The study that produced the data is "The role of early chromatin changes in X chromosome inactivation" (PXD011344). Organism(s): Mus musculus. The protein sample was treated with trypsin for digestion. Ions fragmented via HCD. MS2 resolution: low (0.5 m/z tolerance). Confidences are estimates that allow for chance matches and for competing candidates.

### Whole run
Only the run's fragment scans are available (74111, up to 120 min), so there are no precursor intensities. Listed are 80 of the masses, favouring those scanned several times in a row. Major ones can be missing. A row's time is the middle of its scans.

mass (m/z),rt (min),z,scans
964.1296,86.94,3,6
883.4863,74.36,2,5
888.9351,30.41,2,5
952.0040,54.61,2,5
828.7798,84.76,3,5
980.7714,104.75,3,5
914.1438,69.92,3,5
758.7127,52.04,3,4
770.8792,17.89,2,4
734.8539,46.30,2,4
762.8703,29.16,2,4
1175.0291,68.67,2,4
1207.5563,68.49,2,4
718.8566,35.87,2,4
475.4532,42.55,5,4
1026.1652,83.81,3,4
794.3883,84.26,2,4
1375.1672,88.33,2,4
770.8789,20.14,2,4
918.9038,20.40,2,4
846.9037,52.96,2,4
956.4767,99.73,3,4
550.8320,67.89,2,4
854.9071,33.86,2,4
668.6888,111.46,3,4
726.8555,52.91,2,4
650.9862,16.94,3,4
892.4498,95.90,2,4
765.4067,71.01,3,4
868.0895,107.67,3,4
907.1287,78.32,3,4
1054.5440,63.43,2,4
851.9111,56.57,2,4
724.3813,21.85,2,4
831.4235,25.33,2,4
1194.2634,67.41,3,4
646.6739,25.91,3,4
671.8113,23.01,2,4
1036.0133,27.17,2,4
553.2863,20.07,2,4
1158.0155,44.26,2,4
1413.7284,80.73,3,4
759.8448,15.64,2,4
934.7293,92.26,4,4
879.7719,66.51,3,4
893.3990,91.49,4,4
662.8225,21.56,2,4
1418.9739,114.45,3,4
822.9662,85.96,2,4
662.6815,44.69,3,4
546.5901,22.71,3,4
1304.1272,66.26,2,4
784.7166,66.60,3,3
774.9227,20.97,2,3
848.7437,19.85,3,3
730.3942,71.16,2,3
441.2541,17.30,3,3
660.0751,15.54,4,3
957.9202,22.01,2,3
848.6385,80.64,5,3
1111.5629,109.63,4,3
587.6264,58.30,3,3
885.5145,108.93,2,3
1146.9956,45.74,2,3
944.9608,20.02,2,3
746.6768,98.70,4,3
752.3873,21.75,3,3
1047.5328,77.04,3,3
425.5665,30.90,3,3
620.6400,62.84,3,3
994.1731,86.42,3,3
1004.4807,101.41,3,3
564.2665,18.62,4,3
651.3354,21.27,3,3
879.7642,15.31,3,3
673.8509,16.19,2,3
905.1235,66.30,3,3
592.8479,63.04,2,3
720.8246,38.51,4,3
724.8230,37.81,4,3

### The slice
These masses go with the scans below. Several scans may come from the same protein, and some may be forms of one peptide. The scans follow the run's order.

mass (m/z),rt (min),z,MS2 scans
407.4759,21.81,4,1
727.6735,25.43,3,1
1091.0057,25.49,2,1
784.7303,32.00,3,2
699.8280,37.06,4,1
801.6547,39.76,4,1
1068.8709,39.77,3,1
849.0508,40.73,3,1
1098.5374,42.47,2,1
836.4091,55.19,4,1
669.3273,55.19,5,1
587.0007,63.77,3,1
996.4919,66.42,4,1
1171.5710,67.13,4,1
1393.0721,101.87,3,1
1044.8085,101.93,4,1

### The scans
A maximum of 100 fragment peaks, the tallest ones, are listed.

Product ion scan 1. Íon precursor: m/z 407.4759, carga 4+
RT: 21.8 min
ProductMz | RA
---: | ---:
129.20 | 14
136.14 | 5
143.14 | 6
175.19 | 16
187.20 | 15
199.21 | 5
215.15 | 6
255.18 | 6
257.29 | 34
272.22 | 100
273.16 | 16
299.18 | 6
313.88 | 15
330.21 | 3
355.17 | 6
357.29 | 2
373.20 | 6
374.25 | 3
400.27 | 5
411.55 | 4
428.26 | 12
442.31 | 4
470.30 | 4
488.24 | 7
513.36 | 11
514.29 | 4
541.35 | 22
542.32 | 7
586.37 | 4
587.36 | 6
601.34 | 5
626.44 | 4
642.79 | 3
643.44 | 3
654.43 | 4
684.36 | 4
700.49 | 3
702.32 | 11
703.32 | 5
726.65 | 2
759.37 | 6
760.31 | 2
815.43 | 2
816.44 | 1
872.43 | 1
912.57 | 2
Peptide call: GQLTNIVSPTAATTPR [0.98]
Interpreted peaks:
175.19  y1
187.20  y3^2
255.18  y2-17
272.22  y2
299.18  b3
373.20  y3
400.27  b4
442.31  y9-18^2
700.49  y7-17

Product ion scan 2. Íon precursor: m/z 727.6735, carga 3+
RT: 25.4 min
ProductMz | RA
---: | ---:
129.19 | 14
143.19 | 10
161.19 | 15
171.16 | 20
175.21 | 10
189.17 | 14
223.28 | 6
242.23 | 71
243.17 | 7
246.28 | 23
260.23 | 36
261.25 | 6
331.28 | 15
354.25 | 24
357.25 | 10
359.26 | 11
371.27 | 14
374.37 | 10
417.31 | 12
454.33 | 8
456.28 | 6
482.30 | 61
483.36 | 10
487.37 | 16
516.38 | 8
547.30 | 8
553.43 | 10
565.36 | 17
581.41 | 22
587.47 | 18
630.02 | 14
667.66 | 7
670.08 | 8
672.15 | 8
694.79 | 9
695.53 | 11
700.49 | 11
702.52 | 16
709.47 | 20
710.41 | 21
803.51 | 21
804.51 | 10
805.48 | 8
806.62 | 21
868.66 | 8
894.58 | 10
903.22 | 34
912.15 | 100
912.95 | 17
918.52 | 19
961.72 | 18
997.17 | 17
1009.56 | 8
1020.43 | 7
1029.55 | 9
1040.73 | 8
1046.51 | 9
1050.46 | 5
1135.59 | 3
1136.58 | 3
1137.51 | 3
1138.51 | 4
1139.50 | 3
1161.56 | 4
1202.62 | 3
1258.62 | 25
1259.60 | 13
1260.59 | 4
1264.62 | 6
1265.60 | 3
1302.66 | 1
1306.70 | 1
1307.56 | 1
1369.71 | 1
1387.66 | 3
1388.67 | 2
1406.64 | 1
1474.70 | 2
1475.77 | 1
Peptide call: TSAVPNHSEPDQDTDAVLER [0.99]
Interpreted peaks:
161.19  a2
171.16  b2-18
175.21  y1
189.17  b2
242.23  b3-18
260.23  b3
331.28  a4
354.25  b7^2
359.26  b4
417.31  y3
456.28  b5
516.38  y4
553.43  b6-17
581.41  y10^2
587.47  y5
630.02  y11^2
702.52  y6
803.51  y7
804.51  y7 isotope
806.62  y14^2
903.22  y16-18^2
912.15  y16^2
918.52  y8
961.72  y17^2
997.17  y18^2
1020.43  b10
1029.55  y9-17
1040.73  y19^2
1046.51  y9
1135.59  b11
1136.58  b11 isotope
1161.56  y10
1258.62  y11
1259.60  y11 isotope
1387.66  y12
1388.67  y12 isotope
1474.70  y13
1475.77  y13 isotope

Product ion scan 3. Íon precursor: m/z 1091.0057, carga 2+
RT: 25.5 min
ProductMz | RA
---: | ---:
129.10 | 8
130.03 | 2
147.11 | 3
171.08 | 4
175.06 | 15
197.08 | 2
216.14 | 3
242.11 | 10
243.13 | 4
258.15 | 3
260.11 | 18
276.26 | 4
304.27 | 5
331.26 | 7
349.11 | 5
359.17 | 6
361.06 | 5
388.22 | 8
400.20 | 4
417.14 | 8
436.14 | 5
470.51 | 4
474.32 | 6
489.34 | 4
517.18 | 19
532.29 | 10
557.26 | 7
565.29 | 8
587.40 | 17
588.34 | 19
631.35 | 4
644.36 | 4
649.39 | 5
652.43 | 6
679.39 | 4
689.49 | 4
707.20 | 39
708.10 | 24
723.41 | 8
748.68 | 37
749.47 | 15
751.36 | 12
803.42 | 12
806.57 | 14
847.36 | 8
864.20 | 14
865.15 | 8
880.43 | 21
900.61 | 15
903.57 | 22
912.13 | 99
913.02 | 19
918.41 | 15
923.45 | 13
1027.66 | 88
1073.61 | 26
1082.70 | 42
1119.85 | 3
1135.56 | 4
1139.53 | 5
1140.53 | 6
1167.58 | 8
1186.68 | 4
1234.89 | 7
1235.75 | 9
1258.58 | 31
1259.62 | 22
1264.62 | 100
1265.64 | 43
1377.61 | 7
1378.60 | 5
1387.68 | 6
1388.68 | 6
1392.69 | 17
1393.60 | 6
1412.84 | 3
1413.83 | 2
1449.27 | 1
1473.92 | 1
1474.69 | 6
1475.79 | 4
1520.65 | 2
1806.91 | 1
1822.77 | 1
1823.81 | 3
The same neutral mass as scan 2, at another charge and at about the same time. Shared peaks include scan 2's y5, y7, y8, y11, y12, y13, y14^2 and y16^2.
Peptide call: TSAVPNHSEPDQDTDAVLER [0.99]
Interpreted peaks:
171.08  b2-18
175.06  y1
242.11  b3-18
260.11  b3
304.27  y2
331.26  a4
359.17  b4
400.20  y3-17
417.14  y3
587.40  y5
679.39  a7
707.20  b7
803.42  y7
806.57  y14^2
912.13  y16^2
918.41  y8
923.45  b9
1135.56  b11
1258.58  y11
1259.62  y11 isotope
1378.60  b13
1387.68  y12
1388.68  y12 isotope
1474.69  y13
1475.79  y13 isotope
1822.77  y16

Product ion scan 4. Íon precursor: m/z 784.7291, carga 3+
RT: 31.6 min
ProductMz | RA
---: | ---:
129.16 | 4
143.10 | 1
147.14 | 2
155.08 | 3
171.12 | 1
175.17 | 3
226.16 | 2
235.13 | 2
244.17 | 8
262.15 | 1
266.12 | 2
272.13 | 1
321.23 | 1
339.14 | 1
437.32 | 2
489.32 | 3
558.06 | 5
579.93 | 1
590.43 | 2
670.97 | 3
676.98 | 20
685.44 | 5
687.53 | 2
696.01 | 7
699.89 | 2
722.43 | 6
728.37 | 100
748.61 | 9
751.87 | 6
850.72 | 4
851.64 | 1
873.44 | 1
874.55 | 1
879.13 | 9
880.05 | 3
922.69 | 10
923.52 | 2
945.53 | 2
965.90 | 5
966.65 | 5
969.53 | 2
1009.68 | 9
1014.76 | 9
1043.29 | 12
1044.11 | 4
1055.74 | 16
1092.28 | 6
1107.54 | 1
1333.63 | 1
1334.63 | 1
Peptide call: VAPGPSSGCTPGQVPGSSALSSPRR [0.99]
Interpreted peaks:
175.17  y1
558.06  y11^2
676.98  y21^3
696.01  y22^3
728.37  y23^3
748.61  y15^2
751.87  y24^3
850.72  y17^2
879.13  y18^2
922.69  y19^2
965.90  y20^2
1014.76  y21^2
1043.29  y22^2

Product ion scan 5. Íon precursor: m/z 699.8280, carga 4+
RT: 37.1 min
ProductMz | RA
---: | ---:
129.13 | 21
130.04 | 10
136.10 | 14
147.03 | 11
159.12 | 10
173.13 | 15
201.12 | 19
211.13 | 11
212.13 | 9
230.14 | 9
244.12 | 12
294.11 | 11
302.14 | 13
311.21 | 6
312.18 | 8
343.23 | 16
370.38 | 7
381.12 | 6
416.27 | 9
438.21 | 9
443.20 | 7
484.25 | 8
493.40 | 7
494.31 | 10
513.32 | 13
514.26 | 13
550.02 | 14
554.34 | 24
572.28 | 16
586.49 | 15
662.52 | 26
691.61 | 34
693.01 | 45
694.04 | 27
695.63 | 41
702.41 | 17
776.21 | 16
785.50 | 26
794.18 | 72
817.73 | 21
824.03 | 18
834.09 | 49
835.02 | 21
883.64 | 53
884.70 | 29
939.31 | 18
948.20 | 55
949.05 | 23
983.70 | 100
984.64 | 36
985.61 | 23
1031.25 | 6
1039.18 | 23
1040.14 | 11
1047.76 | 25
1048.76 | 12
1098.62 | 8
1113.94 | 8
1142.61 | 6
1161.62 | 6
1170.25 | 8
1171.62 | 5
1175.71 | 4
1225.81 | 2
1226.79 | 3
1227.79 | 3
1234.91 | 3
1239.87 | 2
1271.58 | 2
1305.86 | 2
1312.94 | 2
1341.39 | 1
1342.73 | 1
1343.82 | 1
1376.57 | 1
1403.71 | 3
Peptide call: QTVENMQAEVDEQRAKDEAWYQK [0.99]
Interpreted peaks:
136.10  imm. Y
147.03  y1
159.12  imm. W
230.14  b2
311.21  b3-18
416.27  b7^2
438.21  y3
572.28  b5
695.63  prec-18^4
776.21  y12^2
834.09  y13^2
883.64  y14^2
939.31  y7
948.20  y15^2
983.70  y16^2
1031.25  b9
1047.76  y17^2
1170.25  y19^2
1234.91  y20^2

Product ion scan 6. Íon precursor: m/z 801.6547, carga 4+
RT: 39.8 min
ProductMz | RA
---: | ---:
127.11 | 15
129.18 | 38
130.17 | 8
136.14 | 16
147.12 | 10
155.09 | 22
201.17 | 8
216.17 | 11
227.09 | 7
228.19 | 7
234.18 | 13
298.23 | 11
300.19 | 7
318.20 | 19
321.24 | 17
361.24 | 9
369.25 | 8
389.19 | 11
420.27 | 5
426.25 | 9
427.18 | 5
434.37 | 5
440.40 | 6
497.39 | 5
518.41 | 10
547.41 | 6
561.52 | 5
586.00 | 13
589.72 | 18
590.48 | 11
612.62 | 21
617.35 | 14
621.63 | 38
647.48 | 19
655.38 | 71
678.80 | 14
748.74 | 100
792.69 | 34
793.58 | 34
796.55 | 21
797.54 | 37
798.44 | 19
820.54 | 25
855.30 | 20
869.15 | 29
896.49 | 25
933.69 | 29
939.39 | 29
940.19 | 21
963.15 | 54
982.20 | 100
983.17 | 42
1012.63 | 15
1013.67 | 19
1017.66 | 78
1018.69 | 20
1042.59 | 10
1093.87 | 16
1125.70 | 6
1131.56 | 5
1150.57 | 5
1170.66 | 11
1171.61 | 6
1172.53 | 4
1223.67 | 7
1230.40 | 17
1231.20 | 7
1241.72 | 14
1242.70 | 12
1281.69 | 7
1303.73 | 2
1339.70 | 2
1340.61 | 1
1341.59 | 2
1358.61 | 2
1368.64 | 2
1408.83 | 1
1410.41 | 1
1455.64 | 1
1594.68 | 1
Peptide call: GPYAEVKPLSKAPEAAVSDDGKSDDELLSSK [0.99]
Interpreted peaks:
127.11  a2
129.18  y1-18
136.14  imm. Y
147.12  y1
155.09  b2
216.17  y2-18
234.18  y2
300.19  b3-18
318.20  b3
321.24  y3
361.24  a4
389.19  b4
434.37  y4
497.39  y9^2
518.41  b5
547.41  y5
561.52  y10^2
586.00  b11^2
589.72  y11^2
617.35  b6
621.63  b12^2
647.48  y12^2
655.38  y19^3
678.80  y20^3
748.74  y14^2
796.55  b16-18^2
820.54  y24^3
855.30  b17^2
869.15  y17^2
896.49  y26^3
933.69  y18^2
939.39  y27^3
963.15  y28^3
982.20  y19^2
1013.67  b20^2
1017.66  y20^2
1042.59  b10
1170.66  b11
1171.61  b11 isotope
1223.67  b12-18
1230.40  y24^2
1241.72  b12
1242.70  b12 isotope
1594.68  y15

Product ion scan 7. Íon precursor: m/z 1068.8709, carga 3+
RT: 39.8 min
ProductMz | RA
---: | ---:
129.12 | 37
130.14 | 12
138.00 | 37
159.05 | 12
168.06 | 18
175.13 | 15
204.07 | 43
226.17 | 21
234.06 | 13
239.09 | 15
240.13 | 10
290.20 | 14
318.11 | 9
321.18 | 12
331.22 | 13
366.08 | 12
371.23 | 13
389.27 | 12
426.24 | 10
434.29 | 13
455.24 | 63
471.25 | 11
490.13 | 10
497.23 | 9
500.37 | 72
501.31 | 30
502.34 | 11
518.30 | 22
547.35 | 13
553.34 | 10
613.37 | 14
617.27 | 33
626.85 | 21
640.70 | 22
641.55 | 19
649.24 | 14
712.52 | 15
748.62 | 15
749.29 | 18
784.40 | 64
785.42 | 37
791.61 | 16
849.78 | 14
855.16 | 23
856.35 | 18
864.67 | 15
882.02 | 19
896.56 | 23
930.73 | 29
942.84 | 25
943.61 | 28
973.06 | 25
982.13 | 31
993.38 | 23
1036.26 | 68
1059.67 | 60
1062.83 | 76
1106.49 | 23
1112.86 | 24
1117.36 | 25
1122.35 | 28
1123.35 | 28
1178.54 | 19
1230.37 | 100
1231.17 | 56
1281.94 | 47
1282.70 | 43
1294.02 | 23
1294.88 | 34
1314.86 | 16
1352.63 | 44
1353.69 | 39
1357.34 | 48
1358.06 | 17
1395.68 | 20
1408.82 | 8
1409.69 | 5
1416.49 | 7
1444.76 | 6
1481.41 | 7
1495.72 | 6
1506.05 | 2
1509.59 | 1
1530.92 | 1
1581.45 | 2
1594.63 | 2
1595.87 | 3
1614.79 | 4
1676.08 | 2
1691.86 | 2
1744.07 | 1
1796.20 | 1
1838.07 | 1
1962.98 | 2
Peptide call: GPYAEVKPLSKAPEAAVSDDGKSDDELLSSK isolated at M+1 [0.99]
Interpreted peaks:
129.12  y1-18
234.06  y2
290.20  a3
318.11  b3
321.18  y3
371.23  b4-18
389.27  b4
434.29  y4
497.23  y9^2
518.30  b5
547.35  y5
617.27  b6
748.62  y14^2
791.61  y7
855.16  b17^2
973.06  y19-18^2
982.13  y19^2
993.38  y9
1062.83  prec-18^3
1106.49  b22^2
1178.54  y11
1230.37  y24^2
1294.02  y25^2
1495.72  y14
1594.63  y15
1691.86  b17-17
1962.98  y19

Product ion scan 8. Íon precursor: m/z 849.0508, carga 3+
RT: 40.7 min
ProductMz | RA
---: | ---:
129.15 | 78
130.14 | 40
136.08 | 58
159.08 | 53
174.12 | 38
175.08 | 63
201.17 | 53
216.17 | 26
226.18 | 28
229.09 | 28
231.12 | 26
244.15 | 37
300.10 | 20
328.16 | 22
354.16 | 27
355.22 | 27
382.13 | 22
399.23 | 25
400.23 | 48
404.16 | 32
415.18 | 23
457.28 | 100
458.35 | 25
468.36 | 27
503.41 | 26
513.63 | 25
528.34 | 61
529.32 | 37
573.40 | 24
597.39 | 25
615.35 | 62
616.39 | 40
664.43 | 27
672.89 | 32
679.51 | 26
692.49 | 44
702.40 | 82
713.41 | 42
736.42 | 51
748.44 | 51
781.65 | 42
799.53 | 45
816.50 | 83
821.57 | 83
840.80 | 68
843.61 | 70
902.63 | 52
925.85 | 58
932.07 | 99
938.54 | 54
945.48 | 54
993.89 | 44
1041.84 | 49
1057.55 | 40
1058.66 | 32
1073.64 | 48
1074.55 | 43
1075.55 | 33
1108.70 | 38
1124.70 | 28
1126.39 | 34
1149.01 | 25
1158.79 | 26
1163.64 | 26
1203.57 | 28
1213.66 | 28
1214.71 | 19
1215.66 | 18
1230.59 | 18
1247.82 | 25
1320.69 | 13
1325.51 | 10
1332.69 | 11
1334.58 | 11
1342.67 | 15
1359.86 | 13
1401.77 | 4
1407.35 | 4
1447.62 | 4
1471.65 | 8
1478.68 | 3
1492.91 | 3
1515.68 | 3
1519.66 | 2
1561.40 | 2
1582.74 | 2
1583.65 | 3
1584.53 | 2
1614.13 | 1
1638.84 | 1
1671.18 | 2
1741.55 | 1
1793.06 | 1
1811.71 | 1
Peptide call: SKFSFLASDTEEEEENSSAGPGAR [0.99]
Interpreted peaks:
175.08  y1
216.17  b2
229.09  y2-17 or y5^2
400.23  y4
457.28  y5
458.35  y5 isotope
528.34  y6
597.39  b5 or y7-18
615.35  y7
702.40  y8
736.42  b13^2
781.65  y15^2 or b7
816.50  y9
945.48  y10
1073.64  b20^2
1074.55  y11
1075.55  y11 isotope
1203.57  y12
1213.66  b11
1214.71  b11 isotope
1332.69  y13
1342.67  b12
1471.65  b13
1582.74  b14-18
1583.65  b14-17
1584.53  b14-17 isotope

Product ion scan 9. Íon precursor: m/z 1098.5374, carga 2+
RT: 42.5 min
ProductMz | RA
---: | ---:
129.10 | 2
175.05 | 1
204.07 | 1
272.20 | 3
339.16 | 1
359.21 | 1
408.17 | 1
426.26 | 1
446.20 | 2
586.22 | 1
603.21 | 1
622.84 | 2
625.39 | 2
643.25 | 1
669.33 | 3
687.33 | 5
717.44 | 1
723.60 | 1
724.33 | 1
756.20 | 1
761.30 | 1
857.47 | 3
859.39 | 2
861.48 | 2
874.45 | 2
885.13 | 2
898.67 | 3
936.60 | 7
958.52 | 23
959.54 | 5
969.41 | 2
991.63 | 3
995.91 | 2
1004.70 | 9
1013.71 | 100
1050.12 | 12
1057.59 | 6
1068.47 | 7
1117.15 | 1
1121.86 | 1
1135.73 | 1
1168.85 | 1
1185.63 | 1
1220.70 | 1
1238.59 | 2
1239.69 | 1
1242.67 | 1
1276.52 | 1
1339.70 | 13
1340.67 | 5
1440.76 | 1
Peptide call: VAPGPSSGCTPGQVPGSSALSSPR [0.99]
Interpreted peaks:
272.20  y2
359.21  y3
717.44  y7
857.47  b10
861.48  y9
958.52  y10
959.54  y10 isotope
1004.70  y22-18^2
1013.71  y22^2
1057.59  y11
1238.59  b14
1239.69  b14 isotope
1339.70  y14
1340.67  y14 isotope

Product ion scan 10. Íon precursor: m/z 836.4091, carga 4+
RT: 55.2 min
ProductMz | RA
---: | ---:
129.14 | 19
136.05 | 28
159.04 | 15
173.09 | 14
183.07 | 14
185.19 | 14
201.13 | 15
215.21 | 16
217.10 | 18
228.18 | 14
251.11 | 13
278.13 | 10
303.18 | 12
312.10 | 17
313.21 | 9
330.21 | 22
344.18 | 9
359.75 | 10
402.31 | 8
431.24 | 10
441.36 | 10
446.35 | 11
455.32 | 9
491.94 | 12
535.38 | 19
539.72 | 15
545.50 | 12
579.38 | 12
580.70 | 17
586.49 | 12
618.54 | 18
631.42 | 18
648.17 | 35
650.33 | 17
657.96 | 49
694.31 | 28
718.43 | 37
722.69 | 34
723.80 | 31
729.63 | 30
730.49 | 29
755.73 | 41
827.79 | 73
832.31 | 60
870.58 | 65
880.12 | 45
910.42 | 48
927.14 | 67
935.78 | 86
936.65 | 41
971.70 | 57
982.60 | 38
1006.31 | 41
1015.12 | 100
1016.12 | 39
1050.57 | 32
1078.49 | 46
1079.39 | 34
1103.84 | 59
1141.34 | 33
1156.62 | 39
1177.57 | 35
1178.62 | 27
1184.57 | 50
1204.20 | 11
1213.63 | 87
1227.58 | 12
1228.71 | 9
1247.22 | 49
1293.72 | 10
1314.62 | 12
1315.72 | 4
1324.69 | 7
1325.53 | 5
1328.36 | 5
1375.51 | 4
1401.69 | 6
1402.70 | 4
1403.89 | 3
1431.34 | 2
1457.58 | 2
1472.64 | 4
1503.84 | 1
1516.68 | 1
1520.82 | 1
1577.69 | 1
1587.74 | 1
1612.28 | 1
Peptide call: SGSFRDPTDDVHGSVLSLASSASSTYSSQIRK [0.99]
Interpreted peaks:
129.14  y1-18
136.05  imm. Y
303.18  y2
359.75  y6^2
441.36  y7^2
491.94  y8^2
535.38  b5 or y9^2
539.72  b10^2
631.42  y5
648.17  b19^3
650.33  b6
657.96  b12^2 or y12^2
718.43  y6
755.73  y22^3
832.31  prec-18^4
870.58  b17-18^2
927.14  b18-18^2
935.78  b18^2
971.70  b19^2
982.60  y8
1015.12  y20^2 or b20^2
1078.49  b10
1079.39  b10 isotope
1156.62  y10
1177.57  b11
1178.62  b11 isotope
1227.58  y11
1228.71  y11 isotope
1314.62  b12 or y12
1401.69  y13
1402.70  y13 isotope
1472.64  y14

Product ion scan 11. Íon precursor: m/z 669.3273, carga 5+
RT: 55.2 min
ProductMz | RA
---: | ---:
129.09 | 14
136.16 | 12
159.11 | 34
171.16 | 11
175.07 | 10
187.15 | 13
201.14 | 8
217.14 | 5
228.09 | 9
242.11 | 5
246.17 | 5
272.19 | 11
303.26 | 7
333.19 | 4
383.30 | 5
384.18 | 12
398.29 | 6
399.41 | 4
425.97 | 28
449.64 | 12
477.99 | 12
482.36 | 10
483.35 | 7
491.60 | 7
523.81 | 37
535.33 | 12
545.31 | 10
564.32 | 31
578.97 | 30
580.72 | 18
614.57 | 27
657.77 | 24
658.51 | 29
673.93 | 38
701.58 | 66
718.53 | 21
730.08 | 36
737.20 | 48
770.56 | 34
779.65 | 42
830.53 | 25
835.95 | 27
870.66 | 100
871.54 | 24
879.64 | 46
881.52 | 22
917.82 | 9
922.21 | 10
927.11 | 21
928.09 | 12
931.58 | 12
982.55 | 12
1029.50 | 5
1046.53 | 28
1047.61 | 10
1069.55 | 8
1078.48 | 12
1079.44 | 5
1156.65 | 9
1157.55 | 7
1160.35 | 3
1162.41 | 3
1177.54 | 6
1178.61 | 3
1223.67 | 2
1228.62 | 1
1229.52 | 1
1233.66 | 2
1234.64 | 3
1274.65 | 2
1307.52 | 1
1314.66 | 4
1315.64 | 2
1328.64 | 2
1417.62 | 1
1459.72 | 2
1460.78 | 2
Same neutral mass as scan 10, at another charge and at about the same time. The peaks in common include that scan's b10, b11, y2, y6, y8 and y10.
Peptide call: SGSFRDPTDDVHGSVLSLASSASSTYSSQIRK [0.99]
Interpreted peaks:
129.09  y1-18
136.16  imm. Y
303.26  y2
398.29  y3-18
482.36  b9^2
535.33  b5
578.97  y10^2
614.57  y11^2
657.77  b12^2 or y12^2
701.58  y13^2
718.53  y6
730.08  b14^2 or b22^3
737.20  y14^2
779.65  b15^2
835.95  b16^2
870.66  b17-18^2
879.64  b17^2
881.52  y7
927.11  b18-18^2
982.55  y8
1069.55  y9
1078.48  b10
1079.44  b10 isotope
1156.65  y10
1157.55  y10 isotope
1160.35  b11-17
1177.54  b11
1178.61  b11 isotope

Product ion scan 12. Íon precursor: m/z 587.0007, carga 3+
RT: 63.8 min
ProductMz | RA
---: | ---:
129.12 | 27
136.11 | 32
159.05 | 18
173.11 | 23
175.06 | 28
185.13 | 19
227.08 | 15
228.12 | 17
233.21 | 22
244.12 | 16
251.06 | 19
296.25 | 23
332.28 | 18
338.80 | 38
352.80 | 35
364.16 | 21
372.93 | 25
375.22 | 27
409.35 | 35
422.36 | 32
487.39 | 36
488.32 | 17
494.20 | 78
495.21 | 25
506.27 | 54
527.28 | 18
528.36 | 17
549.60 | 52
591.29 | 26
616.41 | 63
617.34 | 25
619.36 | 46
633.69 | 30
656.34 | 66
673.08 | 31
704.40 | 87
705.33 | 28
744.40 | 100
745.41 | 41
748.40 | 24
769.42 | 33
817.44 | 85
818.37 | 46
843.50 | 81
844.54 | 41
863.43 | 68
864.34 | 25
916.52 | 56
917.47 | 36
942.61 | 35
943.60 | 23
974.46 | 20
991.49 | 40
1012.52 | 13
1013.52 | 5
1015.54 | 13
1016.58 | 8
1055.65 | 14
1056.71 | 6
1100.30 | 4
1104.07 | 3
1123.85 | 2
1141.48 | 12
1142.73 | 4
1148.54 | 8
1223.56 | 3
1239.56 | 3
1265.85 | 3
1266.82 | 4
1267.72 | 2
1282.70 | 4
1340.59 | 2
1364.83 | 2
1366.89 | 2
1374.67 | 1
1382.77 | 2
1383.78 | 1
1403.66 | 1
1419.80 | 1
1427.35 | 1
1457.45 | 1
Peptide call: [Acetyl]-AHDQPLLVVQEALRK [0.99]
Interpreted peaks:
129.12  y1-18
233.21  b2-18
244.12  y4^2
251.06  b2
296.25  b5^2
352.80  b6^2 or y9^3
372.93  y6^2
409.35  b7^2
422.36  y7^2
487.39  y4
494.20  b4
495.21  b4 isotope
549.60  y14^3
591.29  b5
616.41  y5
617.34  y5 isotope
633.69  y11^2
704.40  b6
705.33  b6 isotope
744.40  y6
745.41  y6 isotope
817.44  b7
818.37  b7 isotope
843.50  y7
844.54  y7 isotope
916.52  b8
917.47  b8 isotope
942.61  y8
943.60  y8 isotope
1015.54  b9
1016.58  b9 isotope
1055.65  y9
1056.71  y9 isotope
1265.85  y11

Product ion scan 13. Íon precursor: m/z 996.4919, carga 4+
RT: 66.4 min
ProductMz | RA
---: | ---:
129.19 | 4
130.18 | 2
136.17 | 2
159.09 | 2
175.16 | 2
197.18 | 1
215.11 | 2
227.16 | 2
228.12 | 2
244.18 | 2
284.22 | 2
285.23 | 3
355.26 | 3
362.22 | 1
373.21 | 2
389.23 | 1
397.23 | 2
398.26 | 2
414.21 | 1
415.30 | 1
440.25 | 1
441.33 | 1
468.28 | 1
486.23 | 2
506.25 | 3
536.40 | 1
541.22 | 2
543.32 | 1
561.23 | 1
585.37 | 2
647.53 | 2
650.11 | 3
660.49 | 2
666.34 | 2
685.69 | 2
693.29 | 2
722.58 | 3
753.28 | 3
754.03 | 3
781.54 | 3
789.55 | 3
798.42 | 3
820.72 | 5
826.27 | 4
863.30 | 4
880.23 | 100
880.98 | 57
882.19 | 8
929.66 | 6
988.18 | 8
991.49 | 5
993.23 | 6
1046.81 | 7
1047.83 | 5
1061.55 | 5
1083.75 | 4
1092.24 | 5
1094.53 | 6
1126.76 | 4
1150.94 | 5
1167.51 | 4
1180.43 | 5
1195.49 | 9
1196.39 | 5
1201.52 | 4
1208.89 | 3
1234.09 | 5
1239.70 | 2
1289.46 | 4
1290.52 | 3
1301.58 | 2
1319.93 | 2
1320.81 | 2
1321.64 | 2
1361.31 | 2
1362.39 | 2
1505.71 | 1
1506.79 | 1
Peptide call: NRGTGFNQNN[Deamidated]GTGSENFGLGVVPVSASPSSVEVHPVLEK [0.50]; else NRGTGFNQN[Deamidated]NGTGSENFGLGVVPVSASPSSVEVHPVLEK [0.10]; else NRGTGFN[Deamidated]QNNGTGSENFGLGVVPVSASPSSVEVHPVLEK [0.10]; else NRGTGFNQ[Deamidated]NNGTGSENFGLGVVPVSASPSSVEVHPVLEK [0.05]; else none of these [0.25]
Positional isomers that this scan does not fully resolve.
Interpreted peaks (top candidate):
129.19  y1-18
722.58  y6
1167.51  y23^2
1289.46  y25^2
1320.81  y12
1321.64  y12 isotope
1361.31  y27^2

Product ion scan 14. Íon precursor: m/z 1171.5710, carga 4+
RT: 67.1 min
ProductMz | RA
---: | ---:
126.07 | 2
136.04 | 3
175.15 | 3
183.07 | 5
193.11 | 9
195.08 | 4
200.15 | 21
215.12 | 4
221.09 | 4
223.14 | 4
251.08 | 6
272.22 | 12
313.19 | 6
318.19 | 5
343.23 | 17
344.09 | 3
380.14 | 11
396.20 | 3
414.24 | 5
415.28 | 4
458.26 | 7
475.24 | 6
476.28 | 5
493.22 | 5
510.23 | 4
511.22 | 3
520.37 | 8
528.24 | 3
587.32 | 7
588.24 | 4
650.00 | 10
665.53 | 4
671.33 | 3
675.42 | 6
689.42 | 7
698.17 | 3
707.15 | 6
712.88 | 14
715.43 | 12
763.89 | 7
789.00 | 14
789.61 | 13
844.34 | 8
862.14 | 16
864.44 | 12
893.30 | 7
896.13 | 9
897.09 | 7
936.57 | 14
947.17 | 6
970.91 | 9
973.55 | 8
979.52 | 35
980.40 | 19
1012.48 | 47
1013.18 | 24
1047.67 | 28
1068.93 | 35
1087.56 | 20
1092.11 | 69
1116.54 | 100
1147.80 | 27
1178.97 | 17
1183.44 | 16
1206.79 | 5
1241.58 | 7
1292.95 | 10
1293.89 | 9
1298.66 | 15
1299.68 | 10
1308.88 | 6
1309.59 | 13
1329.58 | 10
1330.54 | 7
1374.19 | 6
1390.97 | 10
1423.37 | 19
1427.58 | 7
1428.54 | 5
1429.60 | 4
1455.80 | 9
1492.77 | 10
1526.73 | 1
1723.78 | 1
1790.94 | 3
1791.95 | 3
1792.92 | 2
Peptide call: not identified

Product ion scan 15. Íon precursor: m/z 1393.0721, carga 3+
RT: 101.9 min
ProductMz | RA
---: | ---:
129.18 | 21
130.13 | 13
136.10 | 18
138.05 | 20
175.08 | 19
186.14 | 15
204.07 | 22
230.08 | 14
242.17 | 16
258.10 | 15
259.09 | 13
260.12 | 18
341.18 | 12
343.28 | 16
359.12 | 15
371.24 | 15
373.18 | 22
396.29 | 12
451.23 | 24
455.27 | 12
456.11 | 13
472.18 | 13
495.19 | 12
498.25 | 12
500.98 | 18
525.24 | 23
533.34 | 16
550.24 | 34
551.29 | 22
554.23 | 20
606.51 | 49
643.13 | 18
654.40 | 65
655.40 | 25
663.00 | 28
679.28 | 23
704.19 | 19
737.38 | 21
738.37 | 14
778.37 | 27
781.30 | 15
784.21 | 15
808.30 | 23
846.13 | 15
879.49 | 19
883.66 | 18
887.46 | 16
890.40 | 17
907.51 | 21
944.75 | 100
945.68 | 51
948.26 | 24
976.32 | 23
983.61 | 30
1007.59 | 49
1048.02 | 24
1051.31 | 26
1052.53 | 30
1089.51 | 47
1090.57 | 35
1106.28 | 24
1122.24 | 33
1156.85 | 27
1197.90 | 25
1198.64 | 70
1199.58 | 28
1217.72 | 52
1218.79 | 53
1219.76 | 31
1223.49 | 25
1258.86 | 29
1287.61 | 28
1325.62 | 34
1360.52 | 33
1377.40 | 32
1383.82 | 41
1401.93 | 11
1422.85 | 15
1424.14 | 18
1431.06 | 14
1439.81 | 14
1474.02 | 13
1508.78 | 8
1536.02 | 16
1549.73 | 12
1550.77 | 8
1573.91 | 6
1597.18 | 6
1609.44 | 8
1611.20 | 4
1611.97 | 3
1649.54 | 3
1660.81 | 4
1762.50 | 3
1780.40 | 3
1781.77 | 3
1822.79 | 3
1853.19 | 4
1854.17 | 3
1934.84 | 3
Peptide call: NAQHVEVESIPLPDMPHAPSN[Deamidated]ILIQDIPLPGAQPPSILK [0.80]; else NAQHVEVESIPLPDMPHAPSNILIQ[Deamidated]DIPLPGAQPPSILK [0.05]; else none of these [0.15]
Positional isomers that this scan does not fully resolve.
Interpreted peaks (top candidate):
129.18  y1-18
186.14  b2
242.17  y2-18
260.12  y2
373.18  y3
451.23  b4
550.24  b5
554.23  b10^2
654.40  y6
655.40  y6 isotope
679.28  b6
778.37  b7
879.49  b16^2 or a8
883.66  y25^3
890.40  b8-17
907.51  b8
983.61  b18^2
1007.59  y10
1089.51  b10-18
1090.57  b10-18 isotope
1217.72  y12
1424.14  b26^2
1431.06  y27^2
1536.02  y29^2
1573.91  y15
1660.81  b15
1762.50  b33^2

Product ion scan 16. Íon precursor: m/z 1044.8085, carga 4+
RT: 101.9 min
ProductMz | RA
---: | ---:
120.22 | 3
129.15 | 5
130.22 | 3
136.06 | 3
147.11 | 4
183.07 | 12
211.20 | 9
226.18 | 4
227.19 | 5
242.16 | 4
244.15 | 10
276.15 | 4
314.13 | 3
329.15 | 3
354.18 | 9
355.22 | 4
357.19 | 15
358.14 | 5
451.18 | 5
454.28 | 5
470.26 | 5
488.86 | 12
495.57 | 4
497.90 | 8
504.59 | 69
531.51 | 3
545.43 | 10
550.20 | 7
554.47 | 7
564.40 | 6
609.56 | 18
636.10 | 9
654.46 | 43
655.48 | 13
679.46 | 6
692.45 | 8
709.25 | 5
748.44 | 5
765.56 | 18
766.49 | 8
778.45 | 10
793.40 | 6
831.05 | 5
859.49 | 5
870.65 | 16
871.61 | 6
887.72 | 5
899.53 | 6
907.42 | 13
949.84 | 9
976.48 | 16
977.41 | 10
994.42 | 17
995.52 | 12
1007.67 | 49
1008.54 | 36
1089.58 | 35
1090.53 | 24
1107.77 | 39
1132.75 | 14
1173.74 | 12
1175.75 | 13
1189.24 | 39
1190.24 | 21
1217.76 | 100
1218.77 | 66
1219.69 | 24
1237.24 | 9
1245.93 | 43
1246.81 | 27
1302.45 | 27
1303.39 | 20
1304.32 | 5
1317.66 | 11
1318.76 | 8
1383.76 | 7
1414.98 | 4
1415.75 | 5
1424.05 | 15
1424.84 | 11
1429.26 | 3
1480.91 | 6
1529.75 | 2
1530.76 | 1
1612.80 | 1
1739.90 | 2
Peptide call: NAQHVEVESIPLPDMPHAPSNILIQDIPLPGAQPPSILK [0.98]
Interpreted peaks:
129.15  y1-18
147.11  y1
226.18  b4^2
242.16  y2-18
314.13  b3
451.18  b4
454.28  b8^2
497.90  b9^2
504.59  y10^2
545.43  b10-18^2
550.20  b5
554.47  b10^2
609.56  y12^2
654.46  y6
655.48  y6 isotope
679.46  b6
765.56  b14^2 or y7-17
778.45  b7
870.65  b16-18^2
907.42  b8
949.84  b26^3
976.48  b9-18
977.41  b9-18 isotope
994.42  b9
995.52  b9 isotope
1007.67  y10
1008.54  y10 isotope
1089.58  b10-18 or b30^3
1107.77  b10
1132.75  b21^2 or y22-18^2
1189.24  b22^2
1217.76  y12
1218.77  y12 isotope
1245.93  b23^2
1302.45  b24^2
1317.66  b12
1318.76  b12 isotope
1424.05  b26^2
1529.75  b14
1530.76  b14 isotope
1739.90  b16-18

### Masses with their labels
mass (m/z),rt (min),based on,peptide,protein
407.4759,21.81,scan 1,GQLTNIVSPTAATTPR,Nav1
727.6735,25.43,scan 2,TSAVPNHSEPDQDTDAVLER,Virma
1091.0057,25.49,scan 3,TSAVPNHSEPDQDTDAVLER,Virma
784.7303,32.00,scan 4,VAPGPSSGCTPGQVPGSSALSSPRR,Nav1
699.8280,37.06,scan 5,QTVENMQAEVDEQRAKDEAWYQK,Tbc1d31
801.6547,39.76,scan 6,GPYAEVKPLSKAPEAAVSDDGKSDDELLSSK,Nav1
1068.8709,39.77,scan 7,GPYAEVKPLSKAPEAAVSDDGKSDDELLSSK isolated at M+1,Nav1
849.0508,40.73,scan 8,SKFSFLASDTEEEEENSSAGPGAR,Setd1a
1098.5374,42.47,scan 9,VAPGPSSGCTPGQVPGSSALSSPR,Nav1
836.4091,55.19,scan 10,SGSFRDPTDDVHGSVLSLASSASSTYSSQIRK,a variant or close relative of Nav1
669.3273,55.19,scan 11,SGSFRDPTDDVHGSVLSLASSASSTYSSQIRK,a variant or close relative of Nav1
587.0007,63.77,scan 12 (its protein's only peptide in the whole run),[Acetyl]-AHDQPLLVVQEALRK,Airim (rests on one peptide)
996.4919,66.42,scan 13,NRGTGFNQNN[Deamidated]GTGSENFGLGVVPVSASPSSVEVHPVLEK (only a guess),"Ythdf3, if the peptide is right"
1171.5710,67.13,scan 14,unlabelled,-
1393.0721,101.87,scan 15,NAQHVEVESIPLPDMPHAPSN[Deamidated]ILIQDIPLPGAQPPSILK (site uncertain),Wbp11
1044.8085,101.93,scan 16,NAQHVEVESIPLPDMPHAPSNILIQDIPLPGAQPPSILK,Wbp11

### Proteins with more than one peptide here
- Scans 1, 4, 6, 7, 9, 10 and 11: 5 peptides of Neuron navigator 1 (Nav1, Q8CH77) or of its close relatives.